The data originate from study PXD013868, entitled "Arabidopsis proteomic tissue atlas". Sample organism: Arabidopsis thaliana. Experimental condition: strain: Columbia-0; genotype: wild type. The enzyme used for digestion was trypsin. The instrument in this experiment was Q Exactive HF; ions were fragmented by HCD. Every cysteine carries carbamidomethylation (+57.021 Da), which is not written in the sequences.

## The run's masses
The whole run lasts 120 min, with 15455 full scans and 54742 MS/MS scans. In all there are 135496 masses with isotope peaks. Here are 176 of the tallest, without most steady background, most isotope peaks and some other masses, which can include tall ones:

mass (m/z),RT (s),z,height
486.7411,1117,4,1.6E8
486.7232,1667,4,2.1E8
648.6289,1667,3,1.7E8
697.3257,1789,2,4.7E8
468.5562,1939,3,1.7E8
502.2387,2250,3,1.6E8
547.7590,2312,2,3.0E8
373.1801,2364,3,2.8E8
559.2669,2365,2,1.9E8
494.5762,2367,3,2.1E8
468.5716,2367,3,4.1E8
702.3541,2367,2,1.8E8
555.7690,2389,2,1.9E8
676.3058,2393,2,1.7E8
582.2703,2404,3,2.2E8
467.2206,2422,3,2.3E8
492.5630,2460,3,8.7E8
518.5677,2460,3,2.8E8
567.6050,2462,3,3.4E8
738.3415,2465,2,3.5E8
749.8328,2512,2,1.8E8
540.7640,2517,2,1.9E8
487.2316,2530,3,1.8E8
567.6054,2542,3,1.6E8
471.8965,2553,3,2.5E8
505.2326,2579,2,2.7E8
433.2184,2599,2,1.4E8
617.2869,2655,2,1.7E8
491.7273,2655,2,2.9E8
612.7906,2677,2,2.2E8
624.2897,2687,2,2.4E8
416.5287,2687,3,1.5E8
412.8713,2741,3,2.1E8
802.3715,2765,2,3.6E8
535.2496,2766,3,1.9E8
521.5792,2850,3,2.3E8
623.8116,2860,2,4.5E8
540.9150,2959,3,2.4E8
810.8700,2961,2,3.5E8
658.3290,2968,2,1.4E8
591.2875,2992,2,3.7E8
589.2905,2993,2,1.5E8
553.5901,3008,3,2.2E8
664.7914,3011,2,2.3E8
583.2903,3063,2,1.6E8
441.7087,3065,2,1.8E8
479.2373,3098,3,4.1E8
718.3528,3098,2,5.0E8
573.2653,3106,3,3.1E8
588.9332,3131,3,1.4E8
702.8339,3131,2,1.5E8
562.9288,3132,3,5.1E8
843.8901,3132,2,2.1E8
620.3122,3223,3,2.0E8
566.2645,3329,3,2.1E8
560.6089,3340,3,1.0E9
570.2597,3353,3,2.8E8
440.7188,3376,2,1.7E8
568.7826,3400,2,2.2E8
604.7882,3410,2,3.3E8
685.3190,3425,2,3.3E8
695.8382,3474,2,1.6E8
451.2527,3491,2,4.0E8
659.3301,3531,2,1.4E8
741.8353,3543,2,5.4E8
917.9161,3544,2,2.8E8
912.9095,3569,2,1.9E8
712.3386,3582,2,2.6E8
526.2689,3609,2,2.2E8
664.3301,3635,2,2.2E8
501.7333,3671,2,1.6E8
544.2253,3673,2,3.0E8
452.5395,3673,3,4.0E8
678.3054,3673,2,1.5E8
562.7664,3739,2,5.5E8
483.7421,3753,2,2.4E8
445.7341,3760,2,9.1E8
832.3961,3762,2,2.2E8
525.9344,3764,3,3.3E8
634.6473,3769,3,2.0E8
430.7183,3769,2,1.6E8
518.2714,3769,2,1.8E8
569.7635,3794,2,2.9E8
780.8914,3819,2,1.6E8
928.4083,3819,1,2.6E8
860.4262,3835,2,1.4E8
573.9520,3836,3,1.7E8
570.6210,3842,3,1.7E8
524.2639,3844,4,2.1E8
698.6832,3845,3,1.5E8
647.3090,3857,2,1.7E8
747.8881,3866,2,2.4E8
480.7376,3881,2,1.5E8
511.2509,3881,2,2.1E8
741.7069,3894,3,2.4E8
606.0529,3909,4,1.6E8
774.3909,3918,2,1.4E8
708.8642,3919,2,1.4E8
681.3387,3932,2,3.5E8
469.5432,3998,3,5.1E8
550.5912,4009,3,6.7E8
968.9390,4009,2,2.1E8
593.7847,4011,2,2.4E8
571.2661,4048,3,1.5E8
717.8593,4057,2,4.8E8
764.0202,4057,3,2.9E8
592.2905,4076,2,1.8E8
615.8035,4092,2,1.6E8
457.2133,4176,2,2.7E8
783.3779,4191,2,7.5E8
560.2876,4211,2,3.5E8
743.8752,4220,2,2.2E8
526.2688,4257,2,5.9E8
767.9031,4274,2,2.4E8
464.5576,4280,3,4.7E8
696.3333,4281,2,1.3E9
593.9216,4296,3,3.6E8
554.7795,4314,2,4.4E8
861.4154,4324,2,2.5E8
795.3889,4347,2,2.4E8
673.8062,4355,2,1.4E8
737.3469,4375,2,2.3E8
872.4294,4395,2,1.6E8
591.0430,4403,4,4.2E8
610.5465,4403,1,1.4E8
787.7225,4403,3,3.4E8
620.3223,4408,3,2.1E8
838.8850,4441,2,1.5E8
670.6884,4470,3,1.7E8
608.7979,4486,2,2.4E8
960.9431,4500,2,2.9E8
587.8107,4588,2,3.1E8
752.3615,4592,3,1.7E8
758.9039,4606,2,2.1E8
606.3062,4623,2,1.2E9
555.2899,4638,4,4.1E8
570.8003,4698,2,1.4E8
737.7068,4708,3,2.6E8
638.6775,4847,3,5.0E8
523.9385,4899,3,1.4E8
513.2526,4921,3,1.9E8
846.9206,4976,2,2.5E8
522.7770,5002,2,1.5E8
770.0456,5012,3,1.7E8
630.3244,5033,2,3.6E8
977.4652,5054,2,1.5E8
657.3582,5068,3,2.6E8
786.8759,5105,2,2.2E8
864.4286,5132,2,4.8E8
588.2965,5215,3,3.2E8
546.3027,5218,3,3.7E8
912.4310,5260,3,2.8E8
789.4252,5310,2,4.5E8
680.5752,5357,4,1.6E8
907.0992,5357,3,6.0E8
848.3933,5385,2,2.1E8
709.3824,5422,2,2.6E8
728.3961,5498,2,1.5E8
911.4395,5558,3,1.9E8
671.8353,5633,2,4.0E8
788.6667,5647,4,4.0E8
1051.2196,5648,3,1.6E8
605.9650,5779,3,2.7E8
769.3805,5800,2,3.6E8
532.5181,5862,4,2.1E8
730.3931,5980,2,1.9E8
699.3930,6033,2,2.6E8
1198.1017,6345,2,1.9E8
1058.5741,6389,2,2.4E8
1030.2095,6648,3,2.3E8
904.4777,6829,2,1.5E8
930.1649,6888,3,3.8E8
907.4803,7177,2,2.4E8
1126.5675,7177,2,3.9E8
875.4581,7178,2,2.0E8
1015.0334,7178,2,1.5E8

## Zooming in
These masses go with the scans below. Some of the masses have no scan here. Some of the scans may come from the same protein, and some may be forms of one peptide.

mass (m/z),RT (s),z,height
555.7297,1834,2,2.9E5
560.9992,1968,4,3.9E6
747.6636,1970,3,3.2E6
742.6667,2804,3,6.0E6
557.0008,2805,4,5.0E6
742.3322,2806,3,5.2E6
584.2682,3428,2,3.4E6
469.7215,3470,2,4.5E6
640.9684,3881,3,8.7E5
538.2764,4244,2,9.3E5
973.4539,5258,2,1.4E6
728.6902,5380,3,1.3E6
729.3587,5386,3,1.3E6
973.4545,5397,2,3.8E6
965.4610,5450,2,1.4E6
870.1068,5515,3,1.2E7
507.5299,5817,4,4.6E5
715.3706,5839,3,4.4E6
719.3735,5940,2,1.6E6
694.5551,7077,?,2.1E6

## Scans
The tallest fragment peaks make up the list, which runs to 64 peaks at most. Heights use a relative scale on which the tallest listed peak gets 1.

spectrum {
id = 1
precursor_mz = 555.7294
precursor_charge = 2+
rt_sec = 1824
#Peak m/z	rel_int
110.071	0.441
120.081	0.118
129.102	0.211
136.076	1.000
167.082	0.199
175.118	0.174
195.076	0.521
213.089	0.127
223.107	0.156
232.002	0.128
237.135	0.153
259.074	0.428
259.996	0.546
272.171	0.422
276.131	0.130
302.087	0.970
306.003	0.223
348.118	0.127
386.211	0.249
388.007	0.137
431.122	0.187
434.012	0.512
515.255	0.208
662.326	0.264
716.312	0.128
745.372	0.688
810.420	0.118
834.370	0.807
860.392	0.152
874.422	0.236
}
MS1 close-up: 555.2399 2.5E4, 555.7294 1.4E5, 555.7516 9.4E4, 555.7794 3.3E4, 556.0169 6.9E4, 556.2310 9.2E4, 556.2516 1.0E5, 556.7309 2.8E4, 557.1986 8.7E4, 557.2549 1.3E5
First choice: EM[Oxidation]GDFENPR
Assignment confidence: 0.99
Source protein: Deneddylase (ANU10, Q84TH8)
Identified fragments: Imm-F = 120.081; y1 = 175.118; b2-H2O = 259.074; y2 = 272.171; y3 = 386.211; b4-H2O = 431.122; y4 = 515.255; y5 = 662.326; y7 = 834.370

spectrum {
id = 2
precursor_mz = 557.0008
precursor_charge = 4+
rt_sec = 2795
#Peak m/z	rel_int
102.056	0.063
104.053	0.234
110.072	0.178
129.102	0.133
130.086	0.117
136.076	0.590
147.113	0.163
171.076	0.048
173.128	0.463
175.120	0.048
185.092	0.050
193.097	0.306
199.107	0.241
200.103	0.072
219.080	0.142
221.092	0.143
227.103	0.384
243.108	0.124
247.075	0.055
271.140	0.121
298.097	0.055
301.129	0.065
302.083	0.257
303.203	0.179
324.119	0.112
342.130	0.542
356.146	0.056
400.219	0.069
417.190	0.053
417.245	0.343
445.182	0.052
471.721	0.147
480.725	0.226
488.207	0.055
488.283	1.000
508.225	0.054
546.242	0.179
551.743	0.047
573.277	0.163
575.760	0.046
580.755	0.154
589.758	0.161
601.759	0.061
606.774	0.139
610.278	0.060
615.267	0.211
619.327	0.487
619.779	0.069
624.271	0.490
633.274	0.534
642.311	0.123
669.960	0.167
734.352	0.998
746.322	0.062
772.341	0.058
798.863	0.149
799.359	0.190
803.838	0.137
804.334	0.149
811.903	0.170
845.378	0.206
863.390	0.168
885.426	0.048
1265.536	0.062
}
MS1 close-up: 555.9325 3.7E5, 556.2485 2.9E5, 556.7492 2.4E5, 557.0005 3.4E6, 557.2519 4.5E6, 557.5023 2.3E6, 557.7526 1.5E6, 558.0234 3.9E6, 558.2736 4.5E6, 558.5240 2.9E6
First choice: GYSHKPEEYSSPEDMANGVK
Assignment confidence: 0.99
Source protein: Ureidoglycolate hydrolase (UAH, Q8VXY9)
Identified fragments: Imm-E = 102.056; Imm-M = 104.053; Imm-H = 110.072; y1-H2O = 129.102; y1-NH3 = 130.086; Imm-Y = 136.076; y1 = 147.113; int(SP) = 185.092; a2 = 193.097; int(PE-CO) = 199.107; int(DM-CO) = 219.080; b2 = 221.092; int(PE) = 227.103; int(ANG) = 243.108; int(DM) = 247.075; int(NGV) = 271.140; y3 = 303.203; int(PED-H2O) = 324.119; int(PED) = 342.130; int(PEE) = 356.146; y4-NH3 = 400.219; a4 = 417.190; y4 = 417.245; b4 = 445.182; y9-H2O++ = 471.721; y9++ = 480.725; y5 = 488.283; b9++ = 546.242; b5 = 573.277; b10-H2O++ = 580.755; b10++ = 589.758; y6 = 619.327; b11-H2O++ = 624.271; b11++ = 633.274; y7 = 734.352; b13++ = 746.322; b14++ = 803.838; b14++ M+1 = 804.334; y8-H2O = 845.378; y8 = 863.390; b11 = 1265.536

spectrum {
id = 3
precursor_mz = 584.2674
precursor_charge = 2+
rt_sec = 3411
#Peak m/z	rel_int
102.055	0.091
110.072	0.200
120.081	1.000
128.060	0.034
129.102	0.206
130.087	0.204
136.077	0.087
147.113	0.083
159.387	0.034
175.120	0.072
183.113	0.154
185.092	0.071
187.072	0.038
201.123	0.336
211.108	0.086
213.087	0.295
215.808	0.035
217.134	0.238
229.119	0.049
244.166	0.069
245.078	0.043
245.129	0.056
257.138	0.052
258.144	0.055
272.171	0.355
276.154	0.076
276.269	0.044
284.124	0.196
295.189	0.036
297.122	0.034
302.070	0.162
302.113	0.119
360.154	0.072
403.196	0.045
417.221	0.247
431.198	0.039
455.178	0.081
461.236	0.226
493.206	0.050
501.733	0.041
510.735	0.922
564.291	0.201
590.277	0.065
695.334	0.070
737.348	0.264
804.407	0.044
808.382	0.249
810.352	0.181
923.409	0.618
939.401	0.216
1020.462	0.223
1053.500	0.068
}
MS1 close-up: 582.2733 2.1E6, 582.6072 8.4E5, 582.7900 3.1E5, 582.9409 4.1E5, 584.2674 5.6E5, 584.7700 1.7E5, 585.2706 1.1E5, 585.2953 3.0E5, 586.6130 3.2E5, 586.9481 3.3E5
First choice: FPDAFEGQEK
Assignment confidence: 0.99
Source protein: AP-5 complex subunit beta-like protein (At3g19870, Q9LT22)
Identified fragments: Imm-E = 102.055; Imm-F = 120.081; y1-H2O = 129.102; y1-NH3 = 130.087; y1 = 147.113; int(PD-CO) = 185.092; int(DA) = 187.072; int(PD) = 213.087; a2 = 217.134; b2 = 245.129; y2-H2O = 258.144; y2 = 276.154; int(PDA) = 284.124; b3 = 360.154; a4 = 403.196; b4 = 431.198; y4 = 461.236; y9-H2O++ = 501.733; y9++ = 510.735; y5 = 590.277; y6 = 737.348; y7 = 808.382; y8 = 923.409; y9 = 1020.462

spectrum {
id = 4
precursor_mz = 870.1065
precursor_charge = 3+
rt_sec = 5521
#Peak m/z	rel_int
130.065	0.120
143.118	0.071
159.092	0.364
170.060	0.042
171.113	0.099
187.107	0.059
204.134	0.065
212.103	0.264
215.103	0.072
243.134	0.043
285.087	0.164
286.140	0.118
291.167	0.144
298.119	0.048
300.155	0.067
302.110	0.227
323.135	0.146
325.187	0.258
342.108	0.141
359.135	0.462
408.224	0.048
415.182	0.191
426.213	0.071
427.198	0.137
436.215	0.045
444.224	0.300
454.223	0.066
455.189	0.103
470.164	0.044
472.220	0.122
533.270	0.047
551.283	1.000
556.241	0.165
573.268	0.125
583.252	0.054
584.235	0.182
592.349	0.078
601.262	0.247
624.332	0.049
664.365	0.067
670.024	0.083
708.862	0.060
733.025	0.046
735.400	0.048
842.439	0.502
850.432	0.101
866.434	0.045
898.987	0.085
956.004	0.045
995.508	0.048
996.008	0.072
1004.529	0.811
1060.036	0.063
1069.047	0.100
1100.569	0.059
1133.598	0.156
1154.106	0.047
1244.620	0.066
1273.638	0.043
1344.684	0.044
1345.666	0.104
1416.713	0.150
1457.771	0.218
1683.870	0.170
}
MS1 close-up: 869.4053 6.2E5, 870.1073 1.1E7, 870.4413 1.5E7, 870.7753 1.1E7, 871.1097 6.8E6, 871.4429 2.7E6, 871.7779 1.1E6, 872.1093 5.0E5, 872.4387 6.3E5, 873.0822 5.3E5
First choice: WDGLEPNLPAVATGSHIDAIPYSGK
Assignment confidence: 0.99
Source protein: Ureidoglycolate hydrolase (UAH, Q8VXY9)
Identified fragments: int(GL-CO) = 143.118; Imm-W = 159.092; int(GL) = 171.113; y2-NH3 = 187.107; y2 = 204.134; int(PN) = 212.103; int(LE) = 243.134; int(DGL) = 286.140; y3 = 291.167; int(GLE) = 300.155; b2 = 302.110; int(PNL) = 325.187; b3 = 359.135; int(DGLE) = 415.182; y4-H2O = 436.215; a4 = 444.224; y4 = 454.223; b4 = 472.220; y5-H2O = 533.270; y5 = 551.283; a5 = 573.268; b5-H2O = 583.252; int(PNLPAV) = 592.349; b5 = 601.262; y6 = 664.365; y14++ = 708.862; y7 = 735.400; y17++ = 842.439; y8 = 850.432; y18++ = 898.987; y19++ = 956.004; y20-H2O++ = 995.508; y20-NH3++ = 996.008; y20++ = 1004.529; y21-H2O++ = 1060.036; y21++ = 1069.047; y10 = 1100.569; y23++ = 1154.106; y12 = 1244.620; y13 = 1345.666; y14 = 1416.713; y17 = 1683.870

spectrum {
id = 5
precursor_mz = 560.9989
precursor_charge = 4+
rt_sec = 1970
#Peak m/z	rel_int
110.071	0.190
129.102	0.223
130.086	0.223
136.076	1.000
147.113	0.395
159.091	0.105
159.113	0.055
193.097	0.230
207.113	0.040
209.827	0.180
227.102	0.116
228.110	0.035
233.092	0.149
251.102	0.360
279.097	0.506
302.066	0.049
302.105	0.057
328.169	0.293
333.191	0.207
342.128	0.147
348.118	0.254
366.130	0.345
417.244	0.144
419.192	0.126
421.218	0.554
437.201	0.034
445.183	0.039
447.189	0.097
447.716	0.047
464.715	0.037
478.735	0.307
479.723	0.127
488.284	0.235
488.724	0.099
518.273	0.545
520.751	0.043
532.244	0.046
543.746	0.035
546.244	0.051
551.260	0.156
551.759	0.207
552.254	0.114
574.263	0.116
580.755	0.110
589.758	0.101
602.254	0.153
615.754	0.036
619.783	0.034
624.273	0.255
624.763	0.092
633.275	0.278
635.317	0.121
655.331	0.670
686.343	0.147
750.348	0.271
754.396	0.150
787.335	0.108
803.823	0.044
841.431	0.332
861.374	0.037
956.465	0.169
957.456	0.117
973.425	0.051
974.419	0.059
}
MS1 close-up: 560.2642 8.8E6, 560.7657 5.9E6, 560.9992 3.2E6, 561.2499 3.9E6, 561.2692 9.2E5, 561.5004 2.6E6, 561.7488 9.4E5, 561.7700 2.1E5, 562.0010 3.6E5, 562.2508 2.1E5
Compared with scan 2, the neutral mass is about 15.99 Da heavier. Recurring here: that scan's b4, b9++, b10++, b11++, b14++, y1, y4 and y5. Moved by the same mass, divided by the ion's charge: scan 2's y6 to 635.317, y7 to 750.348, y9++ to 488.724.
First choice: GYSHKPEEYSSPEDM[Oxidation]ANGVK
Assignment confidence: 0.99
Source protein: Ureidoglycolate hydrolase (UAH, Q8VXY9)
Identified fragments: Imm-H = 110.071; y1-H2O = 129.102; y1-NH3 = 130.086; Imm-Y = 136.076; y1 = 147.113; a2 = 193.097; int(PED) = 342.128; y4 = 417.244; b4 = 445.183; b8++ = 464.715; y9-H2O++ = 479.723; y5 = 488.284; y9++ = 488.724; y10++ = 532.244; b9++ = 546.244; b10-H2O++ = 580.755; b10++ = 589.758; b11-H2O++ = 624.273; b11-NH3++ = 624.763; b11++ = 633.275; y6 = 635.317; y7-CH4SO = 686.343; y7 = 750.348; b14++ = 803.823; y8-H2O = 861.374
Probable co-eluting peptide: YDSVHGQWK/2 at m/z 560.26, with b2 = 279.097; y2 = 333.191; b3 = 366.130; y4 = 518.273; b5 = 602.254; y5 = 655.331; y6 = 754.396; b7 = 787.335; y7 = 841.431; y8 = 956.465

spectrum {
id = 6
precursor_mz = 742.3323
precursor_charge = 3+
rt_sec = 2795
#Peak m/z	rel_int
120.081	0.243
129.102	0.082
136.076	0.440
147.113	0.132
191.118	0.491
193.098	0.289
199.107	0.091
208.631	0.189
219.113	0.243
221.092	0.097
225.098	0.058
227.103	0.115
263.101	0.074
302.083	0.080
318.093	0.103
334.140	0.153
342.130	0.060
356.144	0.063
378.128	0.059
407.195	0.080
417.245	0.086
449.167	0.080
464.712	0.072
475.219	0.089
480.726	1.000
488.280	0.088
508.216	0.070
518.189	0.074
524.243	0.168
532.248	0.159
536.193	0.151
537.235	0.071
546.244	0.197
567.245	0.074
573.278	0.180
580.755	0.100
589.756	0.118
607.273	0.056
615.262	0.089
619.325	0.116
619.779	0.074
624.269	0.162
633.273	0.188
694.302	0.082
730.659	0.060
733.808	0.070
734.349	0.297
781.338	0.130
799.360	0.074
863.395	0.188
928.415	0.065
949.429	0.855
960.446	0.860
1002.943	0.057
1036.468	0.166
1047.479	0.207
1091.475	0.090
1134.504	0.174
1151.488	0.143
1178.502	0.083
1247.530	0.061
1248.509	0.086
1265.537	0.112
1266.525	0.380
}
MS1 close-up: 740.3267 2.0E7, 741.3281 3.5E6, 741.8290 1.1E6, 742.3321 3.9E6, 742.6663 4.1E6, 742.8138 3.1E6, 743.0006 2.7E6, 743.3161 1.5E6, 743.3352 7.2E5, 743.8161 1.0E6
The same neutral mass as scan 2, at another charge and at about the same time. Recurring here: that scan's b11++, y1, y4, y5, y6, y7, y8 and y9++.
First choice: GYSHKPEEYSSPEDMANGVK
Assignment confidence: 0.99
Source protein: Ureidoglycolate hydrolase (UAH, Q8VXY9)
Identified fragments: y1-H2O = 129.102; Imm-Y = 136.076; y1 = 147.113; a2 = 193.098; int(PE-CO) = 199.107; b2 = 221.092; int(SH) = 225.098; int(PE) = 227.103; int(PED) = 342.130; int(PEE) = 356.144; y4 = 417.245; b8++ = 464.712; y9++ = 480.726; y5 = 488.280; y10++ = 524.243; b9-H2O++ = 537.235; b9++ = 546.244; b5 = 573.278; b10-H2O++ = 580.755; b10++ = 589.756; y6 = 619.325; b11-H2O++ = 624.269; b11++ = 633.273; y7 = 734.349; b7 = 799.360; y8 = 863.395; b8 = 928.415; y9 = 960.446; y18++ = 1002.943; y10 = 1047.479; b9 = 1091.475; y11 = 1134.504; b10 = 1178.502; b11-H2O = 1247.530; b11-NH3 = 1248.509; b11 = 1265.537
Probable co-eluting peptide: AFDDSPASSAEMEK/2 at m/z 742.81, with b2 = 219.113; b3 = 334.140; y3 = 407.195; b4 = 449.167; y5 = 607.273; y6 = 694.302; y7 = 781.338; y9 = 949.429; y11 = 1151.488

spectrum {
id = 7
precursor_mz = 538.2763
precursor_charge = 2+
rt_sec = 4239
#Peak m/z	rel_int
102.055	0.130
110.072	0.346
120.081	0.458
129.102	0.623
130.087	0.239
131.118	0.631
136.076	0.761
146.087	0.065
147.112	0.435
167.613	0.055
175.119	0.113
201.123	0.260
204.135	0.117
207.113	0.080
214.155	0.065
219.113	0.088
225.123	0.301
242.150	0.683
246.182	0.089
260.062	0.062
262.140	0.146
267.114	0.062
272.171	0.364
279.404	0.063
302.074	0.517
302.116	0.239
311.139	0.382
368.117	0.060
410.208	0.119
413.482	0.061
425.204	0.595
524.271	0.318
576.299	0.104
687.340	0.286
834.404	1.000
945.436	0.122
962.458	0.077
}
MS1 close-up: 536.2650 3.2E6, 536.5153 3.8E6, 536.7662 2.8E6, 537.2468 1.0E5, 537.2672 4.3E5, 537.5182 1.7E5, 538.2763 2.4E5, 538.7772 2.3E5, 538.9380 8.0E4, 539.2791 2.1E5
First choice: LQFYVYDK
Assignment confidence: 0.99
Source protein: Uncharacterized protein (AXX17_At1g42960, A0A178WGN3)
Identified fragments: Imm-F = 120.081; y1-H2O = 129.102; y1-NH3 = 130.087; Imm-Y = 136.076; y1 = 147.112; a2 = 214.155; b2-NH3 = 225.123; b2 = 242.150; y2 = 262.140; int(FY) = 311.139; int(FYV) = 410.208; y3 = 425.204; y4 = 524.271; y5 = 687.340; y6 = 834.404; y7-NH3 = 945.436; y7 = 962.458

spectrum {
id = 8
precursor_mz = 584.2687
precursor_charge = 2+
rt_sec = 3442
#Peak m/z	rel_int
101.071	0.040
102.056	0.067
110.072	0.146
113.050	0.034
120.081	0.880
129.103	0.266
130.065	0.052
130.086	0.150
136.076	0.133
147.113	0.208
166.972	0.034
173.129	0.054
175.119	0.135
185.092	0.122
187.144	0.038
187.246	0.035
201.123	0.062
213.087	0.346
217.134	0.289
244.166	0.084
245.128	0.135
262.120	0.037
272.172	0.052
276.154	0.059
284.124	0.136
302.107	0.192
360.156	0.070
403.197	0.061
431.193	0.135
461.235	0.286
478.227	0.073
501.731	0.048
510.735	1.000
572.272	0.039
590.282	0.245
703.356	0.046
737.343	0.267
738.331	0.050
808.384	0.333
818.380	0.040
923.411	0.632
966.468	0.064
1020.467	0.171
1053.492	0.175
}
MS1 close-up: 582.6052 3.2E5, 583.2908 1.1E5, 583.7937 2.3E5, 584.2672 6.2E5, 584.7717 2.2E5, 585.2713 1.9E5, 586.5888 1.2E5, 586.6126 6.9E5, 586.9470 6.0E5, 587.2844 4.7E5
Same precursor as scan 3. Shared peaks include that scan's y2, y4, y5, y6, y7, y8, y9 and y9++.
First choice: FPDAFEGQEK
Assignment confidence: 0.99
Source protein: AP-5 complex subunit beta-like protein (At3g19870, Q9LT22)
Identified fragments: Imm-Q = 101.071; Imm-E = 102.056; Imm-F = 120.081; y1-H2O = 129.103; y1-NH3 = 130.086; y1 = 147.113; int(PD-CO) = 185.092; int(PD) = 213.087; a2 = 217.134; b2 = 245.128; y2 = 276.154; int(PDA) = 284.124; b3 = 360.156; a4 = 403.197; b4 = 431.193; y4 = 461.235; y9-H2O++ = 501.731; y9++ = 510.735; y5-H2O = 572.272; y5 = 590.282; y6 = 737.343; y7 = 808.384; y8 = 923.411; y9 = 1020.467

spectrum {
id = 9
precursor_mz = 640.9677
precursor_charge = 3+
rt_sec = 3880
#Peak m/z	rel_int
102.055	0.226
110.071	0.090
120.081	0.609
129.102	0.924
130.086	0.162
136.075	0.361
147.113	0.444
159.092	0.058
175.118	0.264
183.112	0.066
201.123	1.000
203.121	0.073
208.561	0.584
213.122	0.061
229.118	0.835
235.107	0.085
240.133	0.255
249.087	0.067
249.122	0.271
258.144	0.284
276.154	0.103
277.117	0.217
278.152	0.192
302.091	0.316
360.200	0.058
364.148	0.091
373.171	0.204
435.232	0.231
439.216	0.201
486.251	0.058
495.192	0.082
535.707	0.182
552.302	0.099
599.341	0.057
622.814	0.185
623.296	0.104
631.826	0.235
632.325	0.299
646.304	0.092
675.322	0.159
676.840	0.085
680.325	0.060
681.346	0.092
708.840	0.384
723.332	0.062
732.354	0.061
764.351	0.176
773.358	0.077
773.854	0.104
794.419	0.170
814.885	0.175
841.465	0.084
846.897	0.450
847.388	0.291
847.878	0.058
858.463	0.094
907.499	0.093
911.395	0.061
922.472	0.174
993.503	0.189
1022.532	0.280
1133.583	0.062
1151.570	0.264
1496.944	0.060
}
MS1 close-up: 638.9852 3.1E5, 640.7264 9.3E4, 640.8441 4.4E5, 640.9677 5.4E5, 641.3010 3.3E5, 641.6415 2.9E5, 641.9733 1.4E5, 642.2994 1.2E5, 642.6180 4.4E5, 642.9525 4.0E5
First choice: VEFEGN[Deamidated]GGHAGAVLM[Oxidation]PYR
Assignment confidence: 0.98
Source protein: Ureidoglycolate hydrolase (UAH, Q8VXY9)
Identified fragments: Imm-E = 102.055; Imm-H = 110.071; Imm-F = 120.081; Imm-Y = 136.075; y1 = 175.118; a2 = 201.123; b2 = 229.118; y3 = 435.232; y12++ = 622.814; y14-CH4SO++ = 676.840; y13++ = 680.325; y14++ = 708.840; y15-H2O++ = 764.351; y15++ = 773.358; y15++ M+1 = 773.854; y6 = 794.419; y16++ = 846.897; y8 = 922.472; y9 = 993.503

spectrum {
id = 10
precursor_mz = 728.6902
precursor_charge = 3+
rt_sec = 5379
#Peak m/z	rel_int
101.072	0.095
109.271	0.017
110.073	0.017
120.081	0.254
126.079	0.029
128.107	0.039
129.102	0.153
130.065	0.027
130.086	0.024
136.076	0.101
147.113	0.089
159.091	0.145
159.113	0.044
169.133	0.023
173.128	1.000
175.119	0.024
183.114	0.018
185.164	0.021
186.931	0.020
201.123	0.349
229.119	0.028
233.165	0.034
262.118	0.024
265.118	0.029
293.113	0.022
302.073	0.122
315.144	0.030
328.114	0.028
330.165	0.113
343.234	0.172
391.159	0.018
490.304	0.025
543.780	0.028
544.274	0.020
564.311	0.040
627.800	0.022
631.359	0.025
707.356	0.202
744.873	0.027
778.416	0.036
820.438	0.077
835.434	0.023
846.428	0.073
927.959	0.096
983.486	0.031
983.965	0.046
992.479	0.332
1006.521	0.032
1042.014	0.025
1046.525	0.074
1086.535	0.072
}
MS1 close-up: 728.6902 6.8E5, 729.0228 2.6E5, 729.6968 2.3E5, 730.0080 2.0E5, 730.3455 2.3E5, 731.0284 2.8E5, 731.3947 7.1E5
First choice: TVEYWQQDKWIGCFPVK
Assignment confidence: 0.99
Source protein: YTH domain-containing protein ECT3 (ECT3, F4K1Z0)
Identified fragments: Imm-Q = 101.072; Imm-F = 120.081; y1-H2O = 129.102; y1-NH3 = 130.086; Imm-Y = 136.076; y1 = 147.113; Imm-W = 159.091; a2 = 173.128; b2-H2O = 183.114; b2 = 201.123; int(VE) = 229.119; int(EY-CO) = 265.118; int(EY) = 293.113; int(WQ) = 315.144; b3 = 330.165; y3 = 343.234; y4 = 490.304; y6 = 707.356; y12-NH3++ = 744.873; y7 = 820.438; y13++ = 846.428; y14++ = 927.959; y15-H2O++ = 983.486; y15-NH3++ = 983.965; y15++ = 992.479; y8 = 1006.521; y16++ = 1042.014

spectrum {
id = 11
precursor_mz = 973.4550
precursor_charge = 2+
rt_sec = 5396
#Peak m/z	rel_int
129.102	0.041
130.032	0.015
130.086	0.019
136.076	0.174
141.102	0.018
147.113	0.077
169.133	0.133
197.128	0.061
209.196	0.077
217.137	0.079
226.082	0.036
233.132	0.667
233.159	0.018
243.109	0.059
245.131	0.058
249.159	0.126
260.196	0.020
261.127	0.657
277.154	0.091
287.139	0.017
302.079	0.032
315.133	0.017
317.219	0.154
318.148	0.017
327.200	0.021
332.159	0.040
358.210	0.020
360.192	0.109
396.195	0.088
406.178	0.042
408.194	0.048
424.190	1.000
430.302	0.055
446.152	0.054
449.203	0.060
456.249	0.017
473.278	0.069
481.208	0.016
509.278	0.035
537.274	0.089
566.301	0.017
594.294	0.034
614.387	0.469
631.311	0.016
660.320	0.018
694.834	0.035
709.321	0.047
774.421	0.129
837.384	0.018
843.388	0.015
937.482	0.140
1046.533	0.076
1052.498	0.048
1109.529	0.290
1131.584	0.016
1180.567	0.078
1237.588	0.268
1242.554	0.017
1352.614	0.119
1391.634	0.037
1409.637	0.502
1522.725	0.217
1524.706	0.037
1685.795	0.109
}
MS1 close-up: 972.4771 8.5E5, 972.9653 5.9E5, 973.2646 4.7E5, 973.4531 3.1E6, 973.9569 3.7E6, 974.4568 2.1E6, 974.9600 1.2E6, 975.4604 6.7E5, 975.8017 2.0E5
First choice: M[Oxidation]IYLGDGAGDYCPSLGLK
Assignment confidence: 0.99
Source protein: Inorganic pyrophosphatase 2 (At1g17710, Q9FZ62)
Identified fragments: y1-H2O = 129.102; y1-NH3 = 130.086; Imm-Y = 136.076; y1 = 147.113; b2-CH4SO = 197.128; a2 = 233.132; int(IY-CO) = 249.159; y2 = 260.196; b2 = 261.127; int(IY) = 277.154; y3 = 317.219; b3-CH4SO = 360.192; a3 = 396.195; b3-H2O = 406.178; b3 = 424.190; y4 = 430.302; int(YLGD) = 449.203; b4-CH4SO = 473.278; a4 = 509.278; b4 = 537.274; a5 = 566.301; b5 = 594.294; y6 = 614.387; b6 = 709.321; y7 = 774.421; b8 = 837.384; y16++ = 843.388; y8 = 937.482; y9 = 1052.498; y10 = 1109.529; y11 = 1180.567; y12 = 1237.588; y13 = 1352.614; y14-H2O = 1391.634; y14 = 1409.637; y15 = 1522.725; y16 = 1685.795

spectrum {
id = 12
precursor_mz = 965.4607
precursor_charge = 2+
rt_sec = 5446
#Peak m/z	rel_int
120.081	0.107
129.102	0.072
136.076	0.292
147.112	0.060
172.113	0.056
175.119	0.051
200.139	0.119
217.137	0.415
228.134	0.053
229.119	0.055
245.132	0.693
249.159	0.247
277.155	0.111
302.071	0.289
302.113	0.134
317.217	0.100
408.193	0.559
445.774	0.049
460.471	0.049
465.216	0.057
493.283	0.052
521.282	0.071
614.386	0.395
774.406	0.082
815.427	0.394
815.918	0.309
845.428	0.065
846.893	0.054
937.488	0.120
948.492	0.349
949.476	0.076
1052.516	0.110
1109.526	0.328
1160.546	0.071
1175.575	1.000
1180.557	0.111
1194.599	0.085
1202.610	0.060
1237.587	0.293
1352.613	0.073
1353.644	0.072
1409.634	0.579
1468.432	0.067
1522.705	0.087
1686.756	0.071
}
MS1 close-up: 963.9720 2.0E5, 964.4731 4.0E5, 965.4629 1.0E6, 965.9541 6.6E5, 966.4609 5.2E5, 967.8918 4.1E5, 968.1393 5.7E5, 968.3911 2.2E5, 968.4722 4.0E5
Against scan 11, this peptide measures about 15.99 Da lighter. Shared peaks include that scan's y8, y9, y10, y11, y12, y13, y14 and y15. Moved by the same mass: that scan's b2 to 245.132, b3 to 408.193, b4 to 521.282.
First choice: MIYLGDGAGDYCPSLGLK
Assignment confidence: 0.99
Source protein: Inorganic pyrophosphatase 2 (At1g17710, Q9FZ62)
Identified fragments: y1-H2O = 129.102; Imm-Y = 136.076; y1 = 147.112; a2 = 217.137; b2 = 245.132; int(IY-CO) = 249.159; int(IY) = 277.155; y3 = 317.217; b3 = 408.193; a4 = 493.283; b4 = 521.282; y6 = 614.386; y7 = 774.406; y8 = 937.488; y9 = 1052.516; y10 = 1109.526; y11 = 1180.557; y12 = 1237.587; y13 = 1352.613; y14 = 1409.634; y15 = 1522.705

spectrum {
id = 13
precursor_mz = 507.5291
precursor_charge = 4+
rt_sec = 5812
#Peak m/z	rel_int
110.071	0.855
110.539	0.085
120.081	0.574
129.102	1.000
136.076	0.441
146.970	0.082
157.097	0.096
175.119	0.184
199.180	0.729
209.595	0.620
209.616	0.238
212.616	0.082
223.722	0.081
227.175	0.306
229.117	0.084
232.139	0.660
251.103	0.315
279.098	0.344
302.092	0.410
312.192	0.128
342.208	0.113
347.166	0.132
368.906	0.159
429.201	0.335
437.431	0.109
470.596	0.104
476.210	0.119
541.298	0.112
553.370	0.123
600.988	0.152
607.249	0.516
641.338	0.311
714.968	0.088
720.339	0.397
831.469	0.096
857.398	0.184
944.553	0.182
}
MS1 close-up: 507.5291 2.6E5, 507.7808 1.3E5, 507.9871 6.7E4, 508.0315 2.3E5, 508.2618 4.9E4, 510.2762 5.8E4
First choice: LLDYIKPTLIHIMEN[Deamidated]GR
Assignment confidence: 0.99
Source protein: ABC transporter I family member 6, chloroplastic (ABCI6, Q9CAF5)
Identified fragments: Imm-H = 110.071; Imm-Y = 136.076; y1 = 175.119; a2 = 199.180; b2 = 227.175; int(LD) = 229.117; y2 = 232.139; int(DY-CO) = 251.103; int(DY) = 279.098; int(PTL) = 312.192; b3 = 342.208; y3 = 347.166; y7++ = 429.201; y12+++ = 470.596; y4 = 476.210; y15+++ = 600.988; y5 = 607.249; y11++ = 641.338; y6 = 720.339; y7 = 857.398; b8 = 944.553

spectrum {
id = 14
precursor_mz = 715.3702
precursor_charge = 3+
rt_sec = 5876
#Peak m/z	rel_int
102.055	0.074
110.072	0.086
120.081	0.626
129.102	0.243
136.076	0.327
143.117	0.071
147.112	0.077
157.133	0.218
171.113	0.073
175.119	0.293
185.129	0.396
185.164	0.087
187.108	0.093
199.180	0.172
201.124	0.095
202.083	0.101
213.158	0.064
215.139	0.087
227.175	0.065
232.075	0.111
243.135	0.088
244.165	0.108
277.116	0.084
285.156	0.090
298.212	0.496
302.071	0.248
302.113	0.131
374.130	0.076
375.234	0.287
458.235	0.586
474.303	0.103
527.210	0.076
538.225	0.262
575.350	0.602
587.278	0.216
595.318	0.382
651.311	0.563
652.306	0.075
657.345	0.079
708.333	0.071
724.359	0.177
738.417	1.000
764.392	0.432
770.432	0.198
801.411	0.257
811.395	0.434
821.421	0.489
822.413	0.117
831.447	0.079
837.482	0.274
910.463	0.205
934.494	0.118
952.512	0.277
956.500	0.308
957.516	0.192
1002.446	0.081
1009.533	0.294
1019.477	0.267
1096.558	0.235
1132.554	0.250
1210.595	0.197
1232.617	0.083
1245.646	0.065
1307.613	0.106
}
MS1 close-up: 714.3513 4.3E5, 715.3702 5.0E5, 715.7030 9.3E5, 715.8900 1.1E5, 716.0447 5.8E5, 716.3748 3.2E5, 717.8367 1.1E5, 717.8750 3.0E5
First choice: DGHDLLIGLNSGDVYTVSLR
Assignment confidence: 0.99
Source protein: Transducin/WD40 repeat-like superfamily protein (At2g37160, F4IQ10)
Identified fragments: Imm-H = 110.072; Imm-Y = 136.076; int(IG-CO) = 143.117; int(IG) = 171.113; y1 = 175.119; int(VS) = 187.108; int(LL-CO) = 199.180; int(TV) = 201.124; int(NS) = 202.083; int(LL) = 227.175; int(GLN) = 285.156; int(NSGD) = 374.130; y3 = 375.234; y4 = 474.303; b5 = 538.225; y5 = 575.350; b6 = 651.311; y6 = 738.417; b7 = 764.392; b8 = 821.421; y7 = 837.482; b9 = 934.494; y8 = 952.512; y9 = 1009.533; y10 = 1096.558; y11 = 1210.595; b13 = 1307.613

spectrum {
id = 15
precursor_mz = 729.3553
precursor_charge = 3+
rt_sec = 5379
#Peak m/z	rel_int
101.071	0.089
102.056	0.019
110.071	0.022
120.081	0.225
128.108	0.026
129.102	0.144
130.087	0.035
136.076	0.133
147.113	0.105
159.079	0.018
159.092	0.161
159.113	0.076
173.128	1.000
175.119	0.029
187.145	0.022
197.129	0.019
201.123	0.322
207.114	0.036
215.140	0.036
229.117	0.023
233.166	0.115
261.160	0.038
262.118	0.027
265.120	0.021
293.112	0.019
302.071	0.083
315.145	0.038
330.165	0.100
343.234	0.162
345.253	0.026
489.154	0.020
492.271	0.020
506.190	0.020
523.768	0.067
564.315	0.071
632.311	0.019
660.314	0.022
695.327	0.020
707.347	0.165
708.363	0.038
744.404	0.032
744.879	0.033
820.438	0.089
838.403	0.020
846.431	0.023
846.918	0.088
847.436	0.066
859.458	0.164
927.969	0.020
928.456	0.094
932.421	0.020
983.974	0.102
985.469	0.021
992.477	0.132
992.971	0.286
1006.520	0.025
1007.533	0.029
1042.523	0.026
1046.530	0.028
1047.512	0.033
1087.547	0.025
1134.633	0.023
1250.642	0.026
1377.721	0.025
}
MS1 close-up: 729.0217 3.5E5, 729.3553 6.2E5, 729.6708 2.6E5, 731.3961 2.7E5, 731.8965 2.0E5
First choice: TVEYWQ[Deamidated]QDKWIGCFPVK isolated at M+1
Assignment confidence: 0.55
Also possible: TVEYWQQ[Deamidated]DKWIGCFPVK isolated at M+1 (0.20); TVEYWQQDKWIGCFPVK isolated at M+2 (0.10)
Source protein: YTH domain-containing protein ECT3 (ECT3, F4K1Z0)
Identified fragments, assuming the first: Imm-Q = 101.071; Imm-E = 102.056; Imm-F = 120.081; y1-H2O = 129.102; y1-NH3 = 130.087; Imm-Y = 136.076; y1 = 147.113; Imm-W = 159.092; a2 = 173.128; int(PV) = 197.129; b2 = 201.123; int(VE) = 229.117; int(EY-CO) = 265.120; int(EY) = 293.112; b3 = 330.165; y3 = 343.234; y6 = 707.347; y12-H2O++ = 744.879; y7 = 820.438; y13-NH3++ = 838.403; y13++ = 846.918; y14++ = 928.456; y15-H2O++ = 983.974; y15++ = 992.971; y8 = 1006.520; y9 = 1134.633; y11 = 1377.721

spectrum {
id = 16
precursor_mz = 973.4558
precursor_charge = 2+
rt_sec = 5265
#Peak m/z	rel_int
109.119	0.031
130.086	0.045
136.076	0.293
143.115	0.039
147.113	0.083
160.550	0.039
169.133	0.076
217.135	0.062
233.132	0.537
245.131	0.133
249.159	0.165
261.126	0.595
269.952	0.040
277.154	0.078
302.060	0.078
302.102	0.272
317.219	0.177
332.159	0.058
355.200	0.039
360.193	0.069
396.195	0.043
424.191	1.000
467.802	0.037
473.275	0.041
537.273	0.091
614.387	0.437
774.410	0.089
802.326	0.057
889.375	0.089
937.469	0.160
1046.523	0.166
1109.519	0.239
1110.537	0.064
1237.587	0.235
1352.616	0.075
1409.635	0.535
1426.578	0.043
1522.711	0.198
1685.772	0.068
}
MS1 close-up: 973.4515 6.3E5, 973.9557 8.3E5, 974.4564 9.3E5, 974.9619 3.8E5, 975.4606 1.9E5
Same precursor as scan 11, but 2 min earlier. Recurring here: scan 11's y7, y8, y10, y12, y13, y14, y15 and y16.
First choice: M[Oxidation]IYLGDGAGDYCPSLGLK
Assignment confidence: 0.99
Source protein: Inorganic pyrophosphatase 2 (At1g17710, Q9FZ62)
Identified fragments: y1-NH3 = 130.086; Imm-Y = 136.076; y1 = 147.113; a2 = 233.132; int(IY-CO) = 249.159; b2 = 261.126; int(IY) = 277.154; y3 = 317.219; int(PSLG) = 355.200; b3-CH4SO = 360.193; a3 = 396.195; b3 = 424.191; b4-CH4SO = 473.275; b4 = 537.273; y6 = 614.387; y7 = 774.410; y8 = 937.469; y10 = 1109.519; y12 = 1237.587; y13 = 1352.616; y14 = 1409.635; y15 = 1522.711; y16 = 1685.772

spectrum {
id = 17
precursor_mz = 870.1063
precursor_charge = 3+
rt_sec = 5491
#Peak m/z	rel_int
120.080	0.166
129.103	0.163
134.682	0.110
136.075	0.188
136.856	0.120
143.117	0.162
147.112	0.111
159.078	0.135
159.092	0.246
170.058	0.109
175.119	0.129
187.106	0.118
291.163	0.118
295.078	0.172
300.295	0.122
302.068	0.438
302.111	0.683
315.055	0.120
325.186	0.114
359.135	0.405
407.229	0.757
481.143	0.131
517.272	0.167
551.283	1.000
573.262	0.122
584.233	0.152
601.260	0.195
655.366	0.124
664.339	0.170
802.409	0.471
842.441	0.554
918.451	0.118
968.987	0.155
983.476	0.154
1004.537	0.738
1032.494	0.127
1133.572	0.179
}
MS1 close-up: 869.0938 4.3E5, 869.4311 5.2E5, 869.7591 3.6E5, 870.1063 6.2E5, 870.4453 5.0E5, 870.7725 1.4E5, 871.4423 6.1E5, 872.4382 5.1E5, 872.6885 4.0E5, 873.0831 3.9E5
Same precursor as scan 4. Shared peaks include that scan's b2, b3, b5, y3, y5, y17++ and y20++.
First choice: WDGLEPNLPAVATGSHIDAIPYSGK
Assignment confidence: 0.90
Source protein: Ureidoglycolate hydrolase (UAH, Q8VXY9)
Identified fragments: y1-H2O = 129.103; Imm-Y = 136.075; y1 = 147.112; int(TG) = 159.078; Imm-W = 159.092; y2-NH3 = 187.106; y3 = 291.163; b2 = 302.111; int(PNL) = 325.186; b3 = 359.135; y5 = 551.283; a5 = 573.262; b5 = 601.260; y13-H2O++ = 664.339; y17++ = 842.441; y20++ = 1004.537

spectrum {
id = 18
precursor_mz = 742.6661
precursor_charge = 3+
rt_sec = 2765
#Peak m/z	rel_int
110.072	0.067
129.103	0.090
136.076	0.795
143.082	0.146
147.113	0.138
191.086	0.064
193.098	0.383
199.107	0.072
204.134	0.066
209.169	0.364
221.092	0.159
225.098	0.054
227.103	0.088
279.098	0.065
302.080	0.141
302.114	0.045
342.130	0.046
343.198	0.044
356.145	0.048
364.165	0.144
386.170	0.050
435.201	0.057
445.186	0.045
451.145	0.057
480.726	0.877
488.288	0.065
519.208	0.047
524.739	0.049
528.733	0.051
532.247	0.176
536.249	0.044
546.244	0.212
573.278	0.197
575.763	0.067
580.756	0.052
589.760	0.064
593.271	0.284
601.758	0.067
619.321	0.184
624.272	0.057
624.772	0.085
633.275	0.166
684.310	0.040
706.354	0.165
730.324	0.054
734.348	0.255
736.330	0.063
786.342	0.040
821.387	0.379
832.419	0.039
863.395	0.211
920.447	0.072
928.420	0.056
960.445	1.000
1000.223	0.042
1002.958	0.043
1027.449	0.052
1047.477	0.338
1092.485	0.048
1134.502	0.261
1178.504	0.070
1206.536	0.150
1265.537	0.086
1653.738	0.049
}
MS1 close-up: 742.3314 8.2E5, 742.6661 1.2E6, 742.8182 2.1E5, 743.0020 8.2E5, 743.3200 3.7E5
First choice: GYSHKPEEYSSPEDMANGVK isolated at M+1
Assignment confidence: 0.99
Source protein: Ureidoglycolate hydrolase (UAH, Q8VXY9)
Identified fragments: Imm-H = 110.072; y1-H2O = 129.103; Imm-Y = 136.076; y1 = 147.113; a2 = 193.098; int(PE-CO) = 199.107; b2 = 221.092; int(SH) = 225.098; int(PE) = 227.103; int(PED) = 342.130; int(PEE) = 356.145; b4 = 445.186; y9++ = 480.726; y5 = 488.288; int(PEEY) = 519.208; b9++ = 546.244; b5 = 573.278; b10-H2O++ = 580.756; b10++ = 589.760; y6 = 619.321; b11-H2O++ = 624.272; b11-H2O++ M+1 = 624.772; b11++ = 633.275; y7 = 734.348; parent-H2O+++ = 736.330; y8 = 863.395; b8 = 928.420; y9 = 960.445; y18++ = 1002.958; y10 = 1047.477; y11 = 1134.502; b10 = 1178.504; b11 = 1265.537

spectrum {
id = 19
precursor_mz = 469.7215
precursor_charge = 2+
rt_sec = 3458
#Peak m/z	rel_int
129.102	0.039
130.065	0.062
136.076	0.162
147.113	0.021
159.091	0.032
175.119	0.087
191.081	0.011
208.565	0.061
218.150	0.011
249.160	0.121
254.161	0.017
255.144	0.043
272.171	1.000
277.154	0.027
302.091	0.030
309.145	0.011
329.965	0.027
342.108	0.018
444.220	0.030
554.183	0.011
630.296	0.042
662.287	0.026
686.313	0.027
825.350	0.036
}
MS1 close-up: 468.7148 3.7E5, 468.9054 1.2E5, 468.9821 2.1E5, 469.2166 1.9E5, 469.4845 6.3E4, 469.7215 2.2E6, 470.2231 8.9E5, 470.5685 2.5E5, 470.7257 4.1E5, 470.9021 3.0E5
First choice: IGSYDMPR
Assignment confidence: 0.30
Source protein: Cytochrome P450 81D1 (CYP81D1, Q9FG65), if the peptide is right
Identified fragments: Imm-Y = 136.076; y1 = 175.119; y2-H2O = 254.161; y2-NH3 = 255.144; y2 = 272.171; y7 = 825.350

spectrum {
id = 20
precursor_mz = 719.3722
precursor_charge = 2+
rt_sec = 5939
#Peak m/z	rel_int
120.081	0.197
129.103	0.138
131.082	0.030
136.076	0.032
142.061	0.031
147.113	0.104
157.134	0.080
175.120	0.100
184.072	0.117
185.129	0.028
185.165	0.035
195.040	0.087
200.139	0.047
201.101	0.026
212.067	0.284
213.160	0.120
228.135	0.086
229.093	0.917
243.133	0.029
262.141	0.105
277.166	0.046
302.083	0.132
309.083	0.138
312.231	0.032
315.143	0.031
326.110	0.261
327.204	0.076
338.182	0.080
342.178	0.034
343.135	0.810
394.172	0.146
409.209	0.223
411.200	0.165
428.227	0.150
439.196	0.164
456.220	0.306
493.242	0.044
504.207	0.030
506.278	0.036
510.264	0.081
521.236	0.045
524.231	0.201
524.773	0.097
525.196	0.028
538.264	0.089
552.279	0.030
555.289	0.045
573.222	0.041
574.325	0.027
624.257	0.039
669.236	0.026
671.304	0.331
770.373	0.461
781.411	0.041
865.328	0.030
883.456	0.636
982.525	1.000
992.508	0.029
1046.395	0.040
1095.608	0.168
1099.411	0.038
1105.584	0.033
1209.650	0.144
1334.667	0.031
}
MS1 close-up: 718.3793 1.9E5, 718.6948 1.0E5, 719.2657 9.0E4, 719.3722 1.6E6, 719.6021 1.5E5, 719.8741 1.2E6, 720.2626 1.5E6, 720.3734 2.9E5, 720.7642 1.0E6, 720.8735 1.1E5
First choice: NNNIVIVFDFDK
Assignment confidence: 0.99
Source protein: Inorganic pyrophosphatase 2 (At1g17710, Q9FZ62)
Identified fragments: Imm-F = 120.081; y1-H2O = 129.103; y1 = 147.113; int(IV-CO) = 185.165; int(NI-CO) = 200.139; a2 = 201.101; b2-NH3 = 212.067; int(IV) = 213.160; int(NI) = 228.135; b2 = 229.093; y2 = 262.141; int(VIV) = 312.231; a3 = 315.143; b3-NH3 = 326.110; int(NIV) = 327.204; int(NNI) = 342.178; b3 = 343.135; y3 = 409.209; a4 = 428.227; b4-NH3 = 439.196; b4 = 456.220; y4 = 524.231; int(FDFD) = 525.196; b5-NH3 = 538.264; b5 = 555.289; y5 = 671.304; y6 = 770.373; y7 = 883.456; y8 = 982.525; y9 = 1095.608; y10 = 1209.650

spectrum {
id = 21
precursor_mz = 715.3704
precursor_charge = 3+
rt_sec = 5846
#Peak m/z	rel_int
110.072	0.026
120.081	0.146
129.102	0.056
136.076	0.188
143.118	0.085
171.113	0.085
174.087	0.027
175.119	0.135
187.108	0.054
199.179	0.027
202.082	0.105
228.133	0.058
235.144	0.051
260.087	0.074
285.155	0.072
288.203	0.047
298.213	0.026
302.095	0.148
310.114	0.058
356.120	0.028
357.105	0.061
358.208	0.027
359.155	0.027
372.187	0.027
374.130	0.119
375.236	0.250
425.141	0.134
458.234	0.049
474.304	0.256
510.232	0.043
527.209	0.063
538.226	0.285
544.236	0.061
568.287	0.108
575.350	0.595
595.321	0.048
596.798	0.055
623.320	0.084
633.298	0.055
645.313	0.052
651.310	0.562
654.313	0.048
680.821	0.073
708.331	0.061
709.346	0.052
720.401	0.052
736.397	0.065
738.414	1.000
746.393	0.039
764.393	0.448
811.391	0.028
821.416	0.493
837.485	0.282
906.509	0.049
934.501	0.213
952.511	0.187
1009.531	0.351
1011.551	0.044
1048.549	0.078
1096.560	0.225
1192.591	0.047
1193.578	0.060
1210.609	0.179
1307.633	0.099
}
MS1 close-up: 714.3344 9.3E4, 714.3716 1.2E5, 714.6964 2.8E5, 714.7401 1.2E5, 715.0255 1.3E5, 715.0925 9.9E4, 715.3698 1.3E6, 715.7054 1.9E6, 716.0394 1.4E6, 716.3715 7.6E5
Same precursor as scan 14. The peaks in common include that scan's y4, y5, y6, y7, y8, y9, y10 and y11.
First choice: DGHDLLIGLNSGDVYTVSLR
Assignment confidence: 0.99
Source protein: Transducin/WD40 repeat-like superfamily protein (At2g37160, F4IQ10)
Identified fragments: Imm-H = 110.072; Imm-Y = 136.076; int(IG-CO) = 143.118; int(IG) = 171.113; int(NS-CO) = 174.087; y1 = 175.119; int(VS) = 187.108; int(NS) = 202.082; int(LN) = 228.133; int(SGD) = 260.087; int(GLN) = 285.155; y2 = 288.203; b3 = 310.114; y3-NH3 = 358.208; int(SGDV) = 359.155; int(GLNS) = 372.187; int(NSGD) = 374.130; y3 = 375.236; b4 = 425.141; y4 = 474.304; a5 = 510.232; b5 = 538.226; b11++ = 568.287; y5 = 575.350; b12++ = 596.798; b6-H2O = 633.298; b13-H2O++ = 645.313; b6 = 651.310; b13++ = 654.313; y6-H2O = 720.401; a7 = 736.397; y6 = 738.414; b7-H2O = 746.393; b7 = 764.393; b8 = 821.416; y7 = 837.485; a9 = 906.509; b9 = 934.501; y8 = 952.511; y9 = 1009.531; b10 = 1048.549; y10 = 1096.560; b12 = 1192.591; y11-NH3 = 1193.578; y11 = 1210.609; b13 = 1307.633

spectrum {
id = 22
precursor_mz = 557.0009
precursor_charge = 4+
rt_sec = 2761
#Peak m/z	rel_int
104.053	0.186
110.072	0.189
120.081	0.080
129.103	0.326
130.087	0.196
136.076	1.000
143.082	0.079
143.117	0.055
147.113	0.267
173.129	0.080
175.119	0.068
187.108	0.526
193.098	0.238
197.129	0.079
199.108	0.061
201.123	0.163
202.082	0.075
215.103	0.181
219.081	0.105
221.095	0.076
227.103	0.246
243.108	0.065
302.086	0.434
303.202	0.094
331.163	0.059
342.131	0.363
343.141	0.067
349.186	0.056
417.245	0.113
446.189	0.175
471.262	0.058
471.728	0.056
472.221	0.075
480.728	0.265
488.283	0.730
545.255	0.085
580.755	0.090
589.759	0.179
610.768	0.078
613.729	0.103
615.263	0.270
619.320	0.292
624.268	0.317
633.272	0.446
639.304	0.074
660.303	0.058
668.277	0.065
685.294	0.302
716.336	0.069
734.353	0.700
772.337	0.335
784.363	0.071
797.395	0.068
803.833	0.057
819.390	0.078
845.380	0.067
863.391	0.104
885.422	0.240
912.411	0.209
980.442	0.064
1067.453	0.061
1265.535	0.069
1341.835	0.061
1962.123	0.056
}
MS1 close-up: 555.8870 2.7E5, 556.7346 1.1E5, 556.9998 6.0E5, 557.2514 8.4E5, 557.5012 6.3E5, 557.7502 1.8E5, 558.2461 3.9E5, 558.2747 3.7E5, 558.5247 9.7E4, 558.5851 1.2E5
The same precursor as scan 2. Shared peaks include that scan's y1, y3, y4, y5, y6, y7, y8 and y9++.
First choice: GYSHKPEEYSSPEDMANGVK
Assignment confidence: 0.99
Source protein: Ureidoglycolate hydrolase (UAH, Q8VXY9)
Identified fragments: Imm-M = 104.053; Imm-H = 110.072; y1-H2O = 129.103; y1-NH3 = 130.087; Imm-Y = 136.076; y1 = 147.113; a2 = 193.098; int(PE-CO) = 199.108; b2 = 221.095; int(PE) = 227.103; int(ANG) = 243.108; y3 = 303.202; int(PED) = 342.131; y4 = 417.245; y5-NH3 = 471.262; y9-H2O++ = 471.728; y9-NH3++ = 472.221; y9++ = 480.728; y5 = 488.283; b10-H2O++ = 580.755; b10++ = 589.759; y6 = 619.320; b11-H2O++ = 624.268; b11++ = 633.272; y7-H2O = 716.336; y7 = 734.353; b14++ = 803.833; y8-H2O = 845.380; y8 = 863.391; b11 = 1265.535

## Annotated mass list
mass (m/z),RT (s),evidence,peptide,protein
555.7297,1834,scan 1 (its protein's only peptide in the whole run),EM[Oxidation]GDFENPR,ANU10 (rests on one peptide)
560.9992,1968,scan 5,GYSHKPEEYSSPEDM[Oxidation]ANGVK,UAH
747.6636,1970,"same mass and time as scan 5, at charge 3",GYSHKPEEYSSPEDM[Oxidation]ANGVK,UAH
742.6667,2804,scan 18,GYSHKPEEYSSPEDMANGVK isolated at M+1,UAH
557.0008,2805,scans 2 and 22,GYSHKPEEYSSPEDMANGVK,UAH
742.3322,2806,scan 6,GYSHKPEEYSSPEDMANGVK,UAH
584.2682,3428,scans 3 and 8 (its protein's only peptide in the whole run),FPDAFEGQEK,AP-5 complex subunit beta-like protein (Q9LT22) (rests on one peptide)
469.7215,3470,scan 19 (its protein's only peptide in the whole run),IGSYDMPR (only a guess),"CYP81D1, if the peptide is right (rests on one peptide)"
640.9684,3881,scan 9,VEFEGN[Deamidated]GGHAGAVLM[Oxidation]PYR,UAH
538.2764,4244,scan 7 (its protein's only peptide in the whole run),LQFYVYDK,Uncharacterized protein (A0A178WGN3) (rests on one peptide)
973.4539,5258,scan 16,M[Oxidation]IYLGDGAGDYCPSLGLK,At1g17710
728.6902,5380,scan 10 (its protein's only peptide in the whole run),TVEYWQQDKWIGCFPVK,ECT3 (rests on one peptide)
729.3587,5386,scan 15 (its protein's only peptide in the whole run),TVEYWQ[Deamidated]QDKWIGCFPVK isolated at M+1 (uncertain),ECT3 (rests on one peptide)
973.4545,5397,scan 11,M[Oxidation]IYLGDGAGDYCPSLGLK,At1g17710
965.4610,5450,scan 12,MIYLGDGAGDYCPSLGLK,At1g17710
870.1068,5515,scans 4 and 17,WDGLEPNLPAVATGSHIDAIPYSGK,UAH
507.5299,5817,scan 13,LLDYIKPTLIHIMEN[Deamidated]GR,ABCI6
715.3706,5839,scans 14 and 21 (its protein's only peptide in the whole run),DGHDLLIGLNSGDVYTVSLR,Transducin/WD40 repeat-like superfamily protein (F4IQ10) (rests on one peptide)
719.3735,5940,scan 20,NNNIVIVFDFDK,At1g17710
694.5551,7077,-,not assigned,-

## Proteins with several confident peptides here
- Scans 2, 4, 5, 6, 9, 17, 18 and 22: 3 peptides of Ureidoglycolate hydrolase (UAH, Q8VXY9). These scans cover residues 123-147, 282-299 and 445-464 of its 476 residues.
- Scans 11, 12, 16 and 20: 2 peptides of Inorganic pyrophosphatase 2 (At1g17710, Q9FZ62). These scans cover residues 4-15 and 177-194 of its 279 residues.